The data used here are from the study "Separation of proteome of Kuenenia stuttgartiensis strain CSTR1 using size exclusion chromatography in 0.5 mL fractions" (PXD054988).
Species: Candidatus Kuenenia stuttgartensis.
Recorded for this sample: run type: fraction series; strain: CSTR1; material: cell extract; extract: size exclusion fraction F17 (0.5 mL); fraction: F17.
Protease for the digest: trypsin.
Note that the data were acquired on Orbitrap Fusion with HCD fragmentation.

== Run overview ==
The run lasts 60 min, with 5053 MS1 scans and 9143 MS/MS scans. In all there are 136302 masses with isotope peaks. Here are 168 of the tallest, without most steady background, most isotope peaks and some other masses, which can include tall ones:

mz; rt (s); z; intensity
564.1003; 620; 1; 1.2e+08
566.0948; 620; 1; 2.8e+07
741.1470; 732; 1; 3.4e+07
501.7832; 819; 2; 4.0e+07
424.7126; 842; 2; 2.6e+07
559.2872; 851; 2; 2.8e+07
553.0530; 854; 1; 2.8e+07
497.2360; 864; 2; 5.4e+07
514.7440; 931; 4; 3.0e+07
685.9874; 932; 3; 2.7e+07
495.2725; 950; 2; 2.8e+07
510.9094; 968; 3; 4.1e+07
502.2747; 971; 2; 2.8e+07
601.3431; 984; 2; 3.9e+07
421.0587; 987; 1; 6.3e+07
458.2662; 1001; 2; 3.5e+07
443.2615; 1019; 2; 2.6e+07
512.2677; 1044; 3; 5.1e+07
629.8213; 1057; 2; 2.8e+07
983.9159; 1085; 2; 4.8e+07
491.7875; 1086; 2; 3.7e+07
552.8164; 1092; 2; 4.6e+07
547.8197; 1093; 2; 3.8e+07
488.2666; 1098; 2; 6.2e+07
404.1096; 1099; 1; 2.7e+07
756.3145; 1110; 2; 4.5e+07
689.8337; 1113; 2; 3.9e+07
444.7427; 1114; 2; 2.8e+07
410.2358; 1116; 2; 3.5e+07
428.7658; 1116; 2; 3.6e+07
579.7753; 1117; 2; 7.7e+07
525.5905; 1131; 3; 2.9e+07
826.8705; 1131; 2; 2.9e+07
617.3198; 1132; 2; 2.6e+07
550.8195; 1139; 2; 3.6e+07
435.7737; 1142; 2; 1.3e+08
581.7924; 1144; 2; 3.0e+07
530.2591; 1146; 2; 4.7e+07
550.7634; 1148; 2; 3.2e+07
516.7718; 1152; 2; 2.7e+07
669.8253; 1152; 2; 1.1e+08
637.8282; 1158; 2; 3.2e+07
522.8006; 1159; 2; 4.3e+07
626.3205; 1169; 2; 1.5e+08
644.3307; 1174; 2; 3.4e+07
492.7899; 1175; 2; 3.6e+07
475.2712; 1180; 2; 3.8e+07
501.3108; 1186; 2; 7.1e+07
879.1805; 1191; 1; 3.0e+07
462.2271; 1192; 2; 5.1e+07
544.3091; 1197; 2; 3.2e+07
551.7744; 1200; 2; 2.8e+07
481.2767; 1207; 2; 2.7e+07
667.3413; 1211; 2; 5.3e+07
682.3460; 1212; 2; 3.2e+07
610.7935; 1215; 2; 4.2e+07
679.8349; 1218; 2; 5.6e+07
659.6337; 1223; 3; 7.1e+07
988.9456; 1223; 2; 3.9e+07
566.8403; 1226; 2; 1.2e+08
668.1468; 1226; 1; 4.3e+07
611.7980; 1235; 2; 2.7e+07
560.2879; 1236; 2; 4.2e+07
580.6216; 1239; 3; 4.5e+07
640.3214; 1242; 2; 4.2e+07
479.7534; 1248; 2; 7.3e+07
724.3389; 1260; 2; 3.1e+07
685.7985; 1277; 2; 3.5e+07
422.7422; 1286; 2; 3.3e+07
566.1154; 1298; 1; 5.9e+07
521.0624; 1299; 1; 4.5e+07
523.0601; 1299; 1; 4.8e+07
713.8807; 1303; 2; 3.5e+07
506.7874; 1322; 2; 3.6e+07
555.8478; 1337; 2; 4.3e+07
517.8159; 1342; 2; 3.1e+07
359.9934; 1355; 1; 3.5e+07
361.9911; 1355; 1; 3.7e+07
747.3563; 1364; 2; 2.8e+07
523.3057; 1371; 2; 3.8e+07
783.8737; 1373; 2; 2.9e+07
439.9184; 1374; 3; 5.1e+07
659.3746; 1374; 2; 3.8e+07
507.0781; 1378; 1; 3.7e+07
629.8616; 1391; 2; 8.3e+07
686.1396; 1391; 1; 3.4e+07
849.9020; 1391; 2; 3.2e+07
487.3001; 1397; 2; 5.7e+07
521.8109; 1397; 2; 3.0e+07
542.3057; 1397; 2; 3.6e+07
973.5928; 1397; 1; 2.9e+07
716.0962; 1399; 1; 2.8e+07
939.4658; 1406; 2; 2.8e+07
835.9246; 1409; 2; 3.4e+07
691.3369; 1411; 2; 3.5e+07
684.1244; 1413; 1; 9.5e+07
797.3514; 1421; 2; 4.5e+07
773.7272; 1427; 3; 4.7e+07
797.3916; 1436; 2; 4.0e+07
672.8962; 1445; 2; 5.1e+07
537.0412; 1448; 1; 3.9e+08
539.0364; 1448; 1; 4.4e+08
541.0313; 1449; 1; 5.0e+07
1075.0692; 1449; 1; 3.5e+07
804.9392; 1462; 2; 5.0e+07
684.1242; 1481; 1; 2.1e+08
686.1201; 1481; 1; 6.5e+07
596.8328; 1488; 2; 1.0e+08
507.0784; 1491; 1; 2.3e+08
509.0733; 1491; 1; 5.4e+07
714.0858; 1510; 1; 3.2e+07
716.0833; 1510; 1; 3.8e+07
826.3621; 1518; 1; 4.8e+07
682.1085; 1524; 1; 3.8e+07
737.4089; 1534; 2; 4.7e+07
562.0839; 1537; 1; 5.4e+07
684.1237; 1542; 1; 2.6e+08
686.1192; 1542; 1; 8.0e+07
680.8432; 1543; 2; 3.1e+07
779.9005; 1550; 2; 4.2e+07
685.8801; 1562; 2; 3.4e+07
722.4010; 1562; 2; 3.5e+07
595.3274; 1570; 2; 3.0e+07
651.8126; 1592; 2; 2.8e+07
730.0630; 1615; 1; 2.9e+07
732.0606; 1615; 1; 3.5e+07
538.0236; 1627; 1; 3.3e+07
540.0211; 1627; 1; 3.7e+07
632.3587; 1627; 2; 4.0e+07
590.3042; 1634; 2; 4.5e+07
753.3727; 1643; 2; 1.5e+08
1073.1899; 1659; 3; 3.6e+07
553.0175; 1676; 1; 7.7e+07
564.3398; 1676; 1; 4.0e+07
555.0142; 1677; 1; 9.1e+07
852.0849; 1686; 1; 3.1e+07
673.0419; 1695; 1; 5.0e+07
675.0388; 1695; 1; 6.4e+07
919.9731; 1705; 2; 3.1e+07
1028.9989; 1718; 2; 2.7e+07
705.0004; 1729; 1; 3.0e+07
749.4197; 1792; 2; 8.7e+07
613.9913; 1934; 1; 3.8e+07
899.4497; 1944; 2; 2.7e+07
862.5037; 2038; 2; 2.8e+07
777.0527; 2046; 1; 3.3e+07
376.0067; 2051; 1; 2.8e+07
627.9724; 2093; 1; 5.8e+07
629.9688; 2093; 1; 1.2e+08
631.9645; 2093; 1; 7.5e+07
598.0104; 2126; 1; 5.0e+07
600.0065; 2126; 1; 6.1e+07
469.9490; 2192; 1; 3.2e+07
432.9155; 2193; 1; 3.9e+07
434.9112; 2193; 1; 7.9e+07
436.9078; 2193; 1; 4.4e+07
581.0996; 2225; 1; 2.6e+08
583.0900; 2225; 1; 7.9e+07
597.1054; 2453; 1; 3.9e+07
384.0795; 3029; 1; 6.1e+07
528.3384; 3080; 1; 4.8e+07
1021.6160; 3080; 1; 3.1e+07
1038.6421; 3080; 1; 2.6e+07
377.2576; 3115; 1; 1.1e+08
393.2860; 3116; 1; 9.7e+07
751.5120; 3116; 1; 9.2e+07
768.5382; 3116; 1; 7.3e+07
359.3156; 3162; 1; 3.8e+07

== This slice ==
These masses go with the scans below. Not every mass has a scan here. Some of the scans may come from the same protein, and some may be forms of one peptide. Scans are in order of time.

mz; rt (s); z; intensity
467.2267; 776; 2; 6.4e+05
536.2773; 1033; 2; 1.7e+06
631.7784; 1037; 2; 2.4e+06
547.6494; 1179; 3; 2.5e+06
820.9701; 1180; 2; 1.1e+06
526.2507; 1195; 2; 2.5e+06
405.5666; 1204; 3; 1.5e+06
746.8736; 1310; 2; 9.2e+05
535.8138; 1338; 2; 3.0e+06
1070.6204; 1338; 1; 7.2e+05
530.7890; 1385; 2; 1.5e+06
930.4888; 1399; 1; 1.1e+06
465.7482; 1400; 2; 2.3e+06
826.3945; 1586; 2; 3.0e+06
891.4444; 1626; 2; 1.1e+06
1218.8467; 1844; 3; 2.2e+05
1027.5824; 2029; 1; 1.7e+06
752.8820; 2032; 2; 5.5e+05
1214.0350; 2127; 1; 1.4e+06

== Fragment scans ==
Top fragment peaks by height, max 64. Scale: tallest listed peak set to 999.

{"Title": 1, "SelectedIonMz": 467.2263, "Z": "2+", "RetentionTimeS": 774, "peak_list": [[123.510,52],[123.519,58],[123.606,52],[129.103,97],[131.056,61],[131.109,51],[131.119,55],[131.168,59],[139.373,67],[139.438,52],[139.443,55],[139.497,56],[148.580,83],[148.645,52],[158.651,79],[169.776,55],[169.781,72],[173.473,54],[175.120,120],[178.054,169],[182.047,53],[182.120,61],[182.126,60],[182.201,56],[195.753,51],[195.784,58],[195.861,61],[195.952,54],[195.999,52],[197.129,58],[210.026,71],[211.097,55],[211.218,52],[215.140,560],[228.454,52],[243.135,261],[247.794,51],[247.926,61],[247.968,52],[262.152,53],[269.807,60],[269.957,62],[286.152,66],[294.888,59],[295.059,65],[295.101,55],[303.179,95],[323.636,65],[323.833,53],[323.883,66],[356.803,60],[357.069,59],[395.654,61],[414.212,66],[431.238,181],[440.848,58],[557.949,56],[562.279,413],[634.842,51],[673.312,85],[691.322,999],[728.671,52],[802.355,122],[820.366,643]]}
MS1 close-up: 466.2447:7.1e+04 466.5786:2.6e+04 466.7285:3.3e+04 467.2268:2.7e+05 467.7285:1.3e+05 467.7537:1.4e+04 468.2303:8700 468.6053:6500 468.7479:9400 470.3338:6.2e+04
Fragment annotation: y1 = 175.120 | y2 = 303.179 | y3 = 431.238 | y4 = 562.279 | y5 = 691.322 | y6 = 820.366 | b2 = 243.135 | y2-NH3 = 286.152 | y3-NH3 = 414.212 | y5-H2O = 673.312 | y6-H2O = 802.355 | a2 = 215.140
Call: LEEMQQR
Confidence: 99%

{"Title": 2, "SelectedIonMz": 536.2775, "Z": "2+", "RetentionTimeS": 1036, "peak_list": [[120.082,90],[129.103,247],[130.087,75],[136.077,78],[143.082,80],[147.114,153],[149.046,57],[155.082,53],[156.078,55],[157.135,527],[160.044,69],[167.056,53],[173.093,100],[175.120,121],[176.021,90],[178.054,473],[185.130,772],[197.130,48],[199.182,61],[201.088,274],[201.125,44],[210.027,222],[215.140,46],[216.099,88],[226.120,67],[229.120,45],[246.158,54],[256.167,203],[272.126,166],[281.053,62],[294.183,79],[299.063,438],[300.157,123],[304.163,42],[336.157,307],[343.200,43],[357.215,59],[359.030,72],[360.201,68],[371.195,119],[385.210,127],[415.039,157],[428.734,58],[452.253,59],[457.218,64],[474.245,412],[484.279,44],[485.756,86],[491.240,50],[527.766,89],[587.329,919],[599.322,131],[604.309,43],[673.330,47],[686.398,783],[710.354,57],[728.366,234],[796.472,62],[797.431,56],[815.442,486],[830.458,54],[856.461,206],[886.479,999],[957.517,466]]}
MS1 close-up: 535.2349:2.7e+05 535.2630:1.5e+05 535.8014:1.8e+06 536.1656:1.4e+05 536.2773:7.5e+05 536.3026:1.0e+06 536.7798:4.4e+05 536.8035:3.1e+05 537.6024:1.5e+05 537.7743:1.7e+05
Fragment annotation: y1 = 147.114 | y2 = 294.183 | y4 = 452.253 | y5 = 599.322 | y6 = 728.366 | y7 = 856.461 | y7^2 = 428.734 | y8^2 = 485.756 | b2 = 216.099 | y1-H2O = 129.103 | y1-NH3 = 130.087 | y6-H2O = 710.354 | parent-NH3^2 = 527.766 | imm. F = 120.082
Call: TNKEFSAFK
Confidence: 90%
Further peaks fit a co-eluting peptide: IAAEVINNAR [z=2] - y1 = 175.120 | b2 = 185.130 | y2 = 246.158 | b3 = 256.167 | y3 = 360.201 | b4 = 385.210 | y4 = 474.245 | b5 = 484.279 | y5 = 587.329 | y6 = 686.398 | y7 = 815.442 | y8 = 886.479 | y9 = 957.517

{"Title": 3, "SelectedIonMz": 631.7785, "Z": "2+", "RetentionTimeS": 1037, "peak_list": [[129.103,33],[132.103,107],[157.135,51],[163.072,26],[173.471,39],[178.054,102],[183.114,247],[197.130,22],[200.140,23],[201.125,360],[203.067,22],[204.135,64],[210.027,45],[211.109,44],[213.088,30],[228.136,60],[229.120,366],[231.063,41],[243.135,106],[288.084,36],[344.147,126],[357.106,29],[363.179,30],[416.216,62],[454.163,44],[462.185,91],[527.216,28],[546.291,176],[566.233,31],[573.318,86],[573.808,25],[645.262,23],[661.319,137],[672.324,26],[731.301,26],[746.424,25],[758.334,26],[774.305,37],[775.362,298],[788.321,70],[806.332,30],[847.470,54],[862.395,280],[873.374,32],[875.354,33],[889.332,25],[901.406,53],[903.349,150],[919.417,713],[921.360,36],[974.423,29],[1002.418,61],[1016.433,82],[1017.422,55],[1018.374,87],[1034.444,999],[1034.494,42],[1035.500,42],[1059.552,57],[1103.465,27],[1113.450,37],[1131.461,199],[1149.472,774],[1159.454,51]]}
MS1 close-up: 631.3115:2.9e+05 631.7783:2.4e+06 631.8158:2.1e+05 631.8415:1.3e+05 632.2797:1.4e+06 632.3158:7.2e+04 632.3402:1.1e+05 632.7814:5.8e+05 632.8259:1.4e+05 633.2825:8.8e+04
Fragment annotation: y1 = 132.103 | y4 = 546.291 | y5 = 661.319 | y6 = 775.362 | y7 = 862.395 | y8 = 919.417 | y9 = 1034.444 | y10 = 1149.472 | b2 = 229.120 | b3 = 344.147 | b8 = 873.374 | b9 = 1002.418 | b10 = 1131.461 | b10^2 = 566.233 | y2-H2O = 243.135 | y6-NH3 = 758.334 | y8-H2O = 901.406 | y9-H2O = 1016.433 | y9-NH3 = 1017.422 | b2-H2O = 211.109 | b10-H2O = 1113.450 | a2 = 201.125 | a9 = 974.423 | a10 = 1103.465 | DD-CO internal = 203.067 | DD internal = 231.063 | DDG internal = 288.084
Call: LDDGSNDREEL
Confidence: 99%

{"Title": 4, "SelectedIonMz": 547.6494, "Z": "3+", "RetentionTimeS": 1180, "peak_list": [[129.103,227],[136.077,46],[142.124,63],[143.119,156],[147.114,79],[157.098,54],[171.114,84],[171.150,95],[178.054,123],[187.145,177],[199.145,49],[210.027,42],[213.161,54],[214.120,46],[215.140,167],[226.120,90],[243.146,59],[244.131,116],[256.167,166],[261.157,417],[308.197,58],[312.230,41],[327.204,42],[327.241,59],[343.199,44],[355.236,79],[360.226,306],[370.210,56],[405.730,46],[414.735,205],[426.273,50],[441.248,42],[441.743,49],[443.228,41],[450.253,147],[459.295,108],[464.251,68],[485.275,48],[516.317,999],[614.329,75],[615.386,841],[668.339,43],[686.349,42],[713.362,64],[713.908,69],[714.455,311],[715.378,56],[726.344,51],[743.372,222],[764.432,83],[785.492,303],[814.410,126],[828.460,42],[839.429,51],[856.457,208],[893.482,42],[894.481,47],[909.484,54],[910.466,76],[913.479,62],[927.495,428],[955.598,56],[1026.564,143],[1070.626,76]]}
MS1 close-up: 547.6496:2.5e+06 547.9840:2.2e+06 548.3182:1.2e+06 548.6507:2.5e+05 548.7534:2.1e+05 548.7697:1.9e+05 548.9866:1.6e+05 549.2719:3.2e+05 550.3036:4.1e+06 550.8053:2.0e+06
Fragment annotation: y1 = 147.114 | y2 = 261.157 | y3 = 360.226 | y4 = 459.295 | y5 = 516.317 | y6 = 615.386 | y6^2 = 308.197 | y7 = 714.455 | y8 = 785.492 | y10 = 955.598 | y11 = 1070.626 | y14^2 = 713.908 | y15^2 = 764.432 | b2 = 215.140 | b4 = 443.228 | b6 = 686.349 | b7 = 743.372 | b8 = 856.457 | b9 = 927.495 | b9^2 = 464.251 | b10 = 1026.564 | y1-H2O = 129.103 | y2-H2O = 243.146 | y2-NH3 = 244.131 | y3-NH3 = 343.199 | b6-H2O = 668.339 | b7-NH3 = 726.344 | b8-NH3 = 839.429 | b9-H2O = 909.484 | b9-NH3 = 910.466 | a2 = 187.145 | a7 = 715.378 | a8 = 828.460 | GI-CO internal = 143.119 | VG internal = 157.098 | GI internal = 171.114 | VV-CO internal = 171.150 | VV internal = 199.145 | VN internal = 214.120 | VVG internal = 256.167 | AVVG internal = 327.204 | VVGV internal = 355.236 | GVVN internal = 370.210
Call: LTNNKDGIAVVGVVNK
Confidence: 99%

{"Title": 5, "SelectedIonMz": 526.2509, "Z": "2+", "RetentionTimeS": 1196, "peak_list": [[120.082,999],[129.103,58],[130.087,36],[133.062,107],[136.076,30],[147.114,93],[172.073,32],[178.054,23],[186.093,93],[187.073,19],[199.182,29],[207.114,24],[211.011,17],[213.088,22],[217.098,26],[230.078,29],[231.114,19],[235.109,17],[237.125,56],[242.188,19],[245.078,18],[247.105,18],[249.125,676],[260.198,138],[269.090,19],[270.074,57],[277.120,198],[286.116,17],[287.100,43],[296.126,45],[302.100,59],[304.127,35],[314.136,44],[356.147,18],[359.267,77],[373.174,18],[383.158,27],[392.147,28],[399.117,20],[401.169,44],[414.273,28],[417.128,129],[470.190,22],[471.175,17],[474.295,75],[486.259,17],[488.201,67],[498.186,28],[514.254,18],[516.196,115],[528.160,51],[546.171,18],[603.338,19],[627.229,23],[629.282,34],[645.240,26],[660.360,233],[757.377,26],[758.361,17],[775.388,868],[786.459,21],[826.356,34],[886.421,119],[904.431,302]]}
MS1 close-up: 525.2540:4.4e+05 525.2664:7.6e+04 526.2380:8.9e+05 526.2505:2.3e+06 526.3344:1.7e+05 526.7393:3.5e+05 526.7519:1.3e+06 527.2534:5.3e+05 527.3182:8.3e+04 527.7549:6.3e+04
Fragment annotation: y1 = 147.114 | y2 = 260.198 | y3 = 359.267 | y4 = 474.295 | y5 = 603.338 | y6 = 660.360 | y7 = 775.388 | y8 = 904.431 | b2 = 277.120 | b3 = 392.147 | y1-H2O = 129.103 | y1-NH3 = 130.087 | y2-H2O = 242.188 | y7-H2O = 757.377 | y7-NH3 = 758.361 | y8-H2O = 886.421 | a2 = 249.125 | GE internal = 187.073 | ED internal = 245.078 | EDG internal = 302.100 | GEDV internal = 401.169 | DGED internal = 417.128 | imm. F = 120.082
Call: FEDGEDVLK
Confidence: 99%

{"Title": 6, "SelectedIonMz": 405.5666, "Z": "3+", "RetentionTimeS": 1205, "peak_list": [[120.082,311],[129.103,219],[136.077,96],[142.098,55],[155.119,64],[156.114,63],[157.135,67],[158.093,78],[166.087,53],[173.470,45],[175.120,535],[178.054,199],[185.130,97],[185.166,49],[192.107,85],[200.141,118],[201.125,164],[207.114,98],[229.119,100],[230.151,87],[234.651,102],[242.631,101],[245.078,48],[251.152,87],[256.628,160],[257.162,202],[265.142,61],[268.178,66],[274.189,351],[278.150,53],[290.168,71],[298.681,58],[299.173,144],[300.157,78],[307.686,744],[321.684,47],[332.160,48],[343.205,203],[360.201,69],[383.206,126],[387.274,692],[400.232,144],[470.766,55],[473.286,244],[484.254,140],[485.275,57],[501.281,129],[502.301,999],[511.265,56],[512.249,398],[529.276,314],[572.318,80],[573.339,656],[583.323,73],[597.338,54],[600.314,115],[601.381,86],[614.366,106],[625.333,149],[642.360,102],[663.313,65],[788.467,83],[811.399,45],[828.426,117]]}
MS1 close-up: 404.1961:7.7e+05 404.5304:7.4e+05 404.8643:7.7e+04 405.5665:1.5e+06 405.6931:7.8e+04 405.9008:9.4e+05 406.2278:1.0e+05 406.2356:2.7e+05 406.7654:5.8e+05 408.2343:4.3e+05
Fragment annotation: y1 = 175.120 | y2 = 274.189 | y3 = 387.274 | y4 = 502.301 | y5 = 573.339 | b3 = 400.232 | b4 = 529.276 | b4^2 = 265.142 | b5 = 642.360 | b5^2 = 321.684 | b7 = 828.426 | y1-NH3 = 158.093 | y2-NH3 = 257.162 | y4-NH3 = 485.275 | b2-NH3 = 268.178 | b3-NH3 = 383.206 | b3-NH3^2 = 192.107 | b4-H2O = 511.265 | b4-NH3 = 512.249 | b4-NH3^2 = 256.628 | b5-NH3 = 625.333 | b7-NH3 = 811.399 | a4 = 501.281 | a5 = 614.366 | LA-CO internal = 157.135 | LA internal = 185.130 | DI-CO internal = 201.125 | DI internal = 229.119 | DE internal = 245.078 | LAD internal = 300.157
Call: KRDELADIVR
Confidence: 99%

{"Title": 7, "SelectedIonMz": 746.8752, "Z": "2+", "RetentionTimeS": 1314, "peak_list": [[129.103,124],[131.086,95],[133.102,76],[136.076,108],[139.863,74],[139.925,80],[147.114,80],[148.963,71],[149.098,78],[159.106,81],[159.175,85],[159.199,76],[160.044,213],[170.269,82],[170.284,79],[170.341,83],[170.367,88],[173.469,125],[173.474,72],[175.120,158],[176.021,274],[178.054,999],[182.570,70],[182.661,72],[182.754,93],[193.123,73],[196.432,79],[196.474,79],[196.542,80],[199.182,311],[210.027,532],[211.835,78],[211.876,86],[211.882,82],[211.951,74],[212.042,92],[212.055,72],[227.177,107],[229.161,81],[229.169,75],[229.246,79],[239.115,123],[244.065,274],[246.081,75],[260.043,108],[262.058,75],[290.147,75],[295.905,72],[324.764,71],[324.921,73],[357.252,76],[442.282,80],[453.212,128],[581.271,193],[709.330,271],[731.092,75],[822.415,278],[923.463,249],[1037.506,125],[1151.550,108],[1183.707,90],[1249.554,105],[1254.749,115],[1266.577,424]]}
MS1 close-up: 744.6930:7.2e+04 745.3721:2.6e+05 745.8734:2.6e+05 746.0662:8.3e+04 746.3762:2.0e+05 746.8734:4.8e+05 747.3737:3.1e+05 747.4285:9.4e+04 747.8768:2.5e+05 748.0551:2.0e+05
Fragment annotation: y1 = 175.120 | y2 = 290.147 | y3 = 453.212 | y4 = 581.271 | y5 = 709.330 | y6 = 822.415 | y7 = 923.463 | y8 = 1037.506 | y9 = 1151.550 | y10 = 1266.577 | b2 = 227.177 | y10-NH3 = 1249.554 | a2 = 199.182 | imm. Y = 136.076
Call: LLDNNTLQQYDR
Confidence: 99%

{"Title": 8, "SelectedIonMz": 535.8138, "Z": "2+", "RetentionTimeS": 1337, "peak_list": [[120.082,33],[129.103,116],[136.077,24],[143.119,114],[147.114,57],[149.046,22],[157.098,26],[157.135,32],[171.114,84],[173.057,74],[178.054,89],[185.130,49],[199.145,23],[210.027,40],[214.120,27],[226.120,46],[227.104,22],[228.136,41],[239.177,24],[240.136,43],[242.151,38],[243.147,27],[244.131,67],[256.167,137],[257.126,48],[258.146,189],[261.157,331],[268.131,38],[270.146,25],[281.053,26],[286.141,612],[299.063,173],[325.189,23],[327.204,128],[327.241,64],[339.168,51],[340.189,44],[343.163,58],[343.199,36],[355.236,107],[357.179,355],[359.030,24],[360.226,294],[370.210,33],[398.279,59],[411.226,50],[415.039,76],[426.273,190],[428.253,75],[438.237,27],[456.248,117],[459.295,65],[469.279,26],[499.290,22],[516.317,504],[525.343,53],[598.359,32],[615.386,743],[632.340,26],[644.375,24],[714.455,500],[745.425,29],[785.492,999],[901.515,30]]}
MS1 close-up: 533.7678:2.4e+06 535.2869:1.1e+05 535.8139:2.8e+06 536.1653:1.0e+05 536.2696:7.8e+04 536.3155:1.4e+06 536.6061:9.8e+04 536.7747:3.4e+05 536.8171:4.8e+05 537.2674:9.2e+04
Relative to scan 4, the neutral mass is about 570.31 Da lighter. Recurring here: that scan's y1, y2, y3, y4, y5, y6, y7 and y8. Shifted by that mass: scan 4's b7 to 173.057 (b2 here), b8 to 286.141 (b3 here), b9 to 357.179 (b4 here), b10 to 456.248 (b5 here).
Fragment annotation: y1 = 147.114 | y2 = 261.157 | y3 = 360.226 | y4 = 459.295 | y5 = 516.317 | y6 = 615.386 | y7 = 714.455 | y8 = 785.492 | b2 = 173.057 | b3 = 286.141 | b4 = 357.179 | b5 = 456.248 | y1-H2O = 129.103 | y2-H2O = 243.147 | y2-NH3 = 244.131 | y3-NH3 = 343.199 | y5-NH3 = 499.290 | y6-NH3 = 598.359 | b3-H2O = 268.131 | b4-H2O = 339.168 | b5-H2O = 438.237 | a3 = 258.146 | a5 = 428.253 | GI-CO internal = 143.119 | VG internal = 157.098 | IA-CO internal = 157.135 | GI internal = 171.114 | IA internal = 185.130 | VV internal = 199.145 | VN internal = 214.120 | GIA internal = 242.151 | VVG internal = 256.167 | AVVG internal = 327.204 | VVGV internal = 355.236 | GVVN internal = 370.210
Call: DGIAVVGVVNK
Confidence: 99%

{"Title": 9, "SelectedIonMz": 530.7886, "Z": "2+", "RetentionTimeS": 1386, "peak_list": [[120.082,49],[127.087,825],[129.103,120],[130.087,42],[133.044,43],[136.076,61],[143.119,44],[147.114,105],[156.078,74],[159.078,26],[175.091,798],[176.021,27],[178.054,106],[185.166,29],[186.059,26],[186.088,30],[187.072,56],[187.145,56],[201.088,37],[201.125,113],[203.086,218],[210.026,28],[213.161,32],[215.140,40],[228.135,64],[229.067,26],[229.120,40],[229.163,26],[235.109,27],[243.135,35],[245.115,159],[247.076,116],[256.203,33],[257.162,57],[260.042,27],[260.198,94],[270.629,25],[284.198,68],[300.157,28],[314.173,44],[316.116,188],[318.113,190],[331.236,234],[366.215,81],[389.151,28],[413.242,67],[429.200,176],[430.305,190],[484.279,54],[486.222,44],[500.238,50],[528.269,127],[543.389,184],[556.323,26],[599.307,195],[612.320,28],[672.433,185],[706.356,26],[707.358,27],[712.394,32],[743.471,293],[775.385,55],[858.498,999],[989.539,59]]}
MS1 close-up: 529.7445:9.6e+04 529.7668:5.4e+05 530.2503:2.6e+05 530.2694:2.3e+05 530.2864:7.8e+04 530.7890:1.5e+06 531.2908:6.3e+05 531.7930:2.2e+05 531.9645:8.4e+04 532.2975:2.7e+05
Fragment annotation: y1 = 147.114 | y2 = 260.198 | y3 = 331.236 | y4 = 430.305 | y5 = 543.389 | y6 = 672.433 | y7 = 743.471 | y8 = 858.498 | y9 = 989.539 | b2 = 203.086 | b3 = 318.113 | b4 = 389.151 | y1-H2O = 129.103 | y1-NH3 = 130.087 | a2 = 175.091 | DA-CO internal = 159.078 | IV-CO internal = 185.166 | DA internal = 187.072 | AE internal = 201.088 | IV internal = 213.161 | EI-CO internal = 215.140 | EI internal = 243.135 | MD internal = 247.076 | IVA internal = 284.198 | AEI internal = 314.173 | DAE internal = 316.116 | AEIV internal = 413.242 | DAEI internal = 429.200
Call: AMDAEIVALK
Confidence: 99%

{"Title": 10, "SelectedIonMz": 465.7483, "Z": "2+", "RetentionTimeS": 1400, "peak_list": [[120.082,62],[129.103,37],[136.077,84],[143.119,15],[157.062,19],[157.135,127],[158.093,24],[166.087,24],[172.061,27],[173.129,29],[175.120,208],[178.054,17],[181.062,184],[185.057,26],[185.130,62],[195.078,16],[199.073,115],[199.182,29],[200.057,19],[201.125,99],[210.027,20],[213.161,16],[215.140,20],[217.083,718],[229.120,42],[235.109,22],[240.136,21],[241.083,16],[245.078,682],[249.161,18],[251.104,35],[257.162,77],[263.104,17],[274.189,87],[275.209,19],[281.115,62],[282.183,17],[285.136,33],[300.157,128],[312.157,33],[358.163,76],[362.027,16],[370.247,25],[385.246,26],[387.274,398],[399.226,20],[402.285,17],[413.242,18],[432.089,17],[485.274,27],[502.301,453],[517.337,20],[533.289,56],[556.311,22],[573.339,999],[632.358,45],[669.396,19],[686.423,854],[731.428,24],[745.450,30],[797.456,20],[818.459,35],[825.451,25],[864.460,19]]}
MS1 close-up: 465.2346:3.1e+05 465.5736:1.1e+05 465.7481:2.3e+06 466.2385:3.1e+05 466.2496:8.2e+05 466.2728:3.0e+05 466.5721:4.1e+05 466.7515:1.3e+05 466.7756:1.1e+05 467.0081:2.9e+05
Compared with scan 6, this peptide measures about 284.20 Da lighter. The peaks in common include that scan's y1, y2, y3, y4 and y5. Moved by the same mass: scan 6's b4 to 245.078 (b2 here), b5 to 358.163 (b3 here).
Fragment annotation: y1 = 175.120 | y2 = 274.189 | y3 = 387.274 | y4 = 502.301 | y5 = 573.339 | y6 = 686.423 | b2 = 245.078 | b3 = 358.163 | y1-NH3 = 158.093 | y2-NH3 = 257.162 | y3-NH3 = 370.247 | y4-NH3 = 485.274 | y5-NH3 = 556.311 | y6-NH3 = 669.396 | y7-H2O = 797.456 | a2 = 217.083 | LA-CO internal = 157.135 | LA internal = 185.130 | DI-CO internal = 201.125 | IV internal = 213.161 | DI internal = 229.120 | LAD internal = 300.157 | ADIV internal = 399.226 | LADI internal = 413.242
Call: DELADIVR
Confidence: 99%

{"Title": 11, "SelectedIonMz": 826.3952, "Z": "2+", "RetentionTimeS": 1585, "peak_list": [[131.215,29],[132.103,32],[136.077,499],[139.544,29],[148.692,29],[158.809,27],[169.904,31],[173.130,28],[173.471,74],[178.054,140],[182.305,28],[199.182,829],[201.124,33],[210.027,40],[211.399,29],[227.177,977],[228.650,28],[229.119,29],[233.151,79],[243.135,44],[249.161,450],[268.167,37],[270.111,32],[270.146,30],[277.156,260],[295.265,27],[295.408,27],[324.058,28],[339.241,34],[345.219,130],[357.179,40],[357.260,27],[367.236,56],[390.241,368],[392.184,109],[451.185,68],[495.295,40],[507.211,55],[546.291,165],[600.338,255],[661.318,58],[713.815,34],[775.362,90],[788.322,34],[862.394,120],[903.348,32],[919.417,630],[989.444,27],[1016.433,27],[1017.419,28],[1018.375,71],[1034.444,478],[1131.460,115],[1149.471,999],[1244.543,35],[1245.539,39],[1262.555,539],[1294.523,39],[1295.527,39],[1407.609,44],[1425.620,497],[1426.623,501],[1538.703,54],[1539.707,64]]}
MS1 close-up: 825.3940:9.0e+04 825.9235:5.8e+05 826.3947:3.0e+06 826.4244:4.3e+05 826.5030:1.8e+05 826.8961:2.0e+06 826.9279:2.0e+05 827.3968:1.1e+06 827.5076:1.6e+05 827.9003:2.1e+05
Relative to scan 3, the neutral mass is about 389.23 Da heavier. Recurring here: that scan's y1, y4, y5, y6, y7, y8, y9 and y10.
Fragment annotation: y1 = 132.103 | y4 = 546.291 | y5 = 661.318 | y6 = 775.362 | y7 = 862.394 | y8 = 919.417 | y9 = 1034.444 | y10 = 1149.471 | y11 = 1262.555 | y12 = 1425.620 | y13 = 1538.703 | b2 = 227.177 | b3 = 390.241 | y2-H2O = 243.135 | y9-H2O = 1016.433 | y9-NH3 = 1017.419 | y10-H2O = 1131.460 | y11-H2O = 1244.543 | y11-NH3 = 1245.539 | y12-H2O = 1407.609 | b5-H2O = 600.338 | a2 = 199.182 | LD-CO internal = 201.124 | LD internal = 229.119 | LY-CO internal = 249.161 | LY internal = 277.156 | YLD internal = 392.184 | YLDD internal = 507.211 | imm. Y = 136.077 | y12 M+1 = 1426.623 | y13 M+1 = 1539.707
Call: ILYLDDGSNDREEL
Confidence: 99%

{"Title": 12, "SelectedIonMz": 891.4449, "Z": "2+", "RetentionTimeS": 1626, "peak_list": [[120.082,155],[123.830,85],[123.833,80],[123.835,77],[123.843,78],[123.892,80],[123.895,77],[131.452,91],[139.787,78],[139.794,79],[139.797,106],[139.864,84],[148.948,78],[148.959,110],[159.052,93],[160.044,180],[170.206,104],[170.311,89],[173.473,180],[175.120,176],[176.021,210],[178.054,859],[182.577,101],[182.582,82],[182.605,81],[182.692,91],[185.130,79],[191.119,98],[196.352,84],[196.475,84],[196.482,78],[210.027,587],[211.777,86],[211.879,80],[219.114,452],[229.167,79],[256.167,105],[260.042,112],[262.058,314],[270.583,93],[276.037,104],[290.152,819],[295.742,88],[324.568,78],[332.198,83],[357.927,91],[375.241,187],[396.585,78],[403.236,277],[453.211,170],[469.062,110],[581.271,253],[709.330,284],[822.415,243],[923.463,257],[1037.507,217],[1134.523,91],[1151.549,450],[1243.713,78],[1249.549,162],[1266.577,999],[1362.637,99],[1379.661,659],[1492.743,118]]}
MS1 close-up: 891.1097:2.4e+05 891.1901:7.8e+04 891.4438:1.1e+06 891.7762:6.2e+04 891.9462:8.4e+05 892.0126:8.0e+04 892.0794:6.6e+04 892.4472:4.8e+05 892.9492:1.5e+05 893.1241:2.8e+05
Compared with scan 7, this peptide measures about 289.14 Da heavier. The peaks in common include scan 7's y3, y4, y5, y6, y7, y8, y9 and y10.
Fragment annotation: y1 = 175.120 | y3 = 453.211 | y4 = 581.271 | y5 = 709.330 | y6 = 822.415 | y7 = 923.463 | y8 = 1037.507 | y9 = 1151.549 | y10 = 1266.577 | y11 = 1379.661 | b2 = 219.114 | b3 = 290.152 | b4 = 403.236 | b13 = 1492.743 | y9-NH3 = 1134.523 | y10-NH3 = 1249.549 | y11-NH3 = 1362.637 | a2 = 191.119 | a4 = 375.241 | AL internal = 185.130 | AAL internal = 256.167 | imm. F = 120.082
Call: FAALLDNNTLQQYDR
Confidence: 99%

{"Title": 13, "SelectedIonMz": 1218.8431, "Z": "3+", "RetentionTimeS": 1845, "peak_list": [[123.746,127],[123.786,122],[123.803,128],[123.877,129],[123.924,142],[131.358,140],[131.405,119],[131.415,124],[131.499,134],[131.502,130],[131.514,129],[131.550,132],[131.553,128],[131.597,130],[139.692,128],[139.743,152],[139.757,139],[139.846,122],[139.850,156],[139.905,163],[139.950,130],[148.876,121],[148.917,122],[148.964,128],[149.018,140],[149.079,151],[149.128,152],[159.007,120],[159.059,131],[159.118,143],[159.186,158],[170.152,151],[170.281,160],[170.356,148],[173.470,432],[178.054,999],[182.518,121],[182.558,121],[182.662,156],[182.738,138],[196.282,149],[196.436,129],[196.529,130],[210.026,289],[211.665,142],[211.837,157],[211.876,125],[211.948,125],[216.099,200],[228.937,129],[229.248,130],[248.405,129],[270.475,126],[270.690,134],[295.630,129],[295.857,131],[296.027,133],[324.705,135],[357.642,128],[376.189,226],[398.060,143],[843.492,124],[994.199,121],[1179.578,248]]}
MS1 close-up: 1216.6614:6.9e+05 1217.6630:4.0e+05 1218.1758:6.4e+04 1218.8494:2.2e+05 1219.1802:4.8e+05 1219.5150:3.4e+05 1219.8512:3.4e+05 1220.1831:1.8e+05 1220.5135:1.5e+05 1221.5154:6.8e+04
Fragment annotation: -
Call: not identified

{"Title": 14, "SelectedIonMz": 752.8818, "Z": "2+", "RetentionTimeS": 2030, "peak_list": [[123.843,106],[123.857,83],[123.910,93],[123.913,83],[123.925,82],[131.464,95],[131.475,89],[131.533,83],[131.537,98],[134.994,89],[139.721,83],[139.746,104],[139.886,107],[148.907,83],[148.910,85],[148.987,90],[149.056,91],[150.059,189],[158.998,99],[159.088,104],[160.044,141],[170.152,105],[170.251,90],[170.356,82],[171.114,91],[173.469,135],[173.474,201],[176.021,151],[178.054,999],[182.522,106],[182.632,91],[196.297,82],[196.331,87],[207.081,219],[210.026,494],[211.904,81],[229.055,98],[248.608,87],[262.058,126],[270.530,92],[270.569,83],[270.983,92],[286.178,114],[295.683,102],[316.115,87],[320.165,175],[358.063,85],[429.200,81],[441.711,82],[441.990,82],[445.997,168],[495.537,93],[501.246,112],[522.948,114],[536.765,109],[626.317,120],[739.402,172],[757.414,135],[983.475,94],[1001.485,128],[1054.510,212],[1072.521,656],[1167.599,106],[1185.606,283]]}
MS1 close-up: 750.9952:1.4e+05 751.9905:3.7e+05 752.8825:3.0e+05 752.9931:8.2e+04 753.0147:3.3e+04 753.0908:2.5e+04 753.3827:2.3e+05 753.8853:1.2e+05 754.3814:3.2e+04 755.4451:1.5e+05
Fragment annotation: y1 = 150.059 | y2 = 207.081 | y3 = 320.165 | b3 = 316.115 | b7 = 757.414 | b9 = 1001.485 | b9^2 = 501.246 | b10 = 1072.521 | b10^2 = 536.765 | b11 = 1185.606 | b6-H2O = 626.317 | b7-H2O = 739.402 | b9-H2O = 983.475 | b10-H2O = 1054.510 | b11-H2O = 1167.599 | IEDA internal = 429.200
Call: EADKSLIEDAILGM
Confidence: 99%

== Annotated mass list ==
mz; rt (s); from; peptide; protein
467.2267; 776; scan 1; LEEMQQR; Zinc ribbon domain protein (Q1PW64)
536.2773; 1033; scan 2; TNKEFSAFK; Zinc ribbon domain protein (Q1PW64)
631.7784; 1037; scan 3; LDDGSNDREEL; Zinc ribbon domain protein (Q1PW64)
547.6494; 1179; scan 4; LTNNKDGIAVVGVVNK; Zinc ribbon domain protein (Q1PW64)
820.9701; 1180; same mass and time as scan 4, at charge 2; LTNNKDGIAVVGVVNK; Zinc ribbon domain protein (Q1PW64)
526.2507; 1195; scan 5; FEDGEDVLK; PPC domain-containing protein (Q1PXL8)
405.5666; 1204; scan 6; KRDELADIVR; Zinc ribbon domain protein (Q1PW64)
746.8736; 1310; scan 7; LLDNNTLQQYDR; Zinc ribbon domain protein (Q1PW64)
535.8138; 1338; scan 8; DGIAVVGVVNK; Zinc ribbon domain protein (Q1PW64)
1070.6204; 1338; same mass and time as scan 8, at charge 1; DGIAVVGVVNK; Zinc ribbon domain protein (Q1PW64)
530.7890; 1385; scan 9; AMDAEIVALK; Zinc ribbon domain protein (Q1PW64)
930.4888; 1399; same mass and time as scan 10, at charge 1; DELADIVR; Zinc ribbon domain protein (Q1PW64)
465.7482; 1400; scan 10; DELADIVR; Zinc ribbon domain protein (Q1PW64)
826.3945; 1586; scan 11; ILYLDDGSNDREEL; Zinc ribbon domain protein (Q1PW64)
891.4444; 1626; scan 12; FAALLDNNTLQQYDR; Zinc ribbon domain protein (Q1PW64)
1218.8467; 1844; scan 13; no label; -
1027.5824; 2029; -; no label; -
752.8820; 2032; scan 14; EADKSLIEDAILGM; Zinc ribbon domain protein (Q1PW64)
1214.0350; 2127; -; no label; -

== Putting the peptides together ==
- Scans 1, 2, 3, 4, 6, 7, 8, 9, 10, 11, 12 and 14: 12 peptides of Zinc ribbon domain protein (KsCSTR_46720, Q1PW64, Kuenenia stuttgartiensis). These scans cover residues 42-51, 86-94, 101-114, 118-124, 152-161, 167-197 and 229-242 of its 242 residues.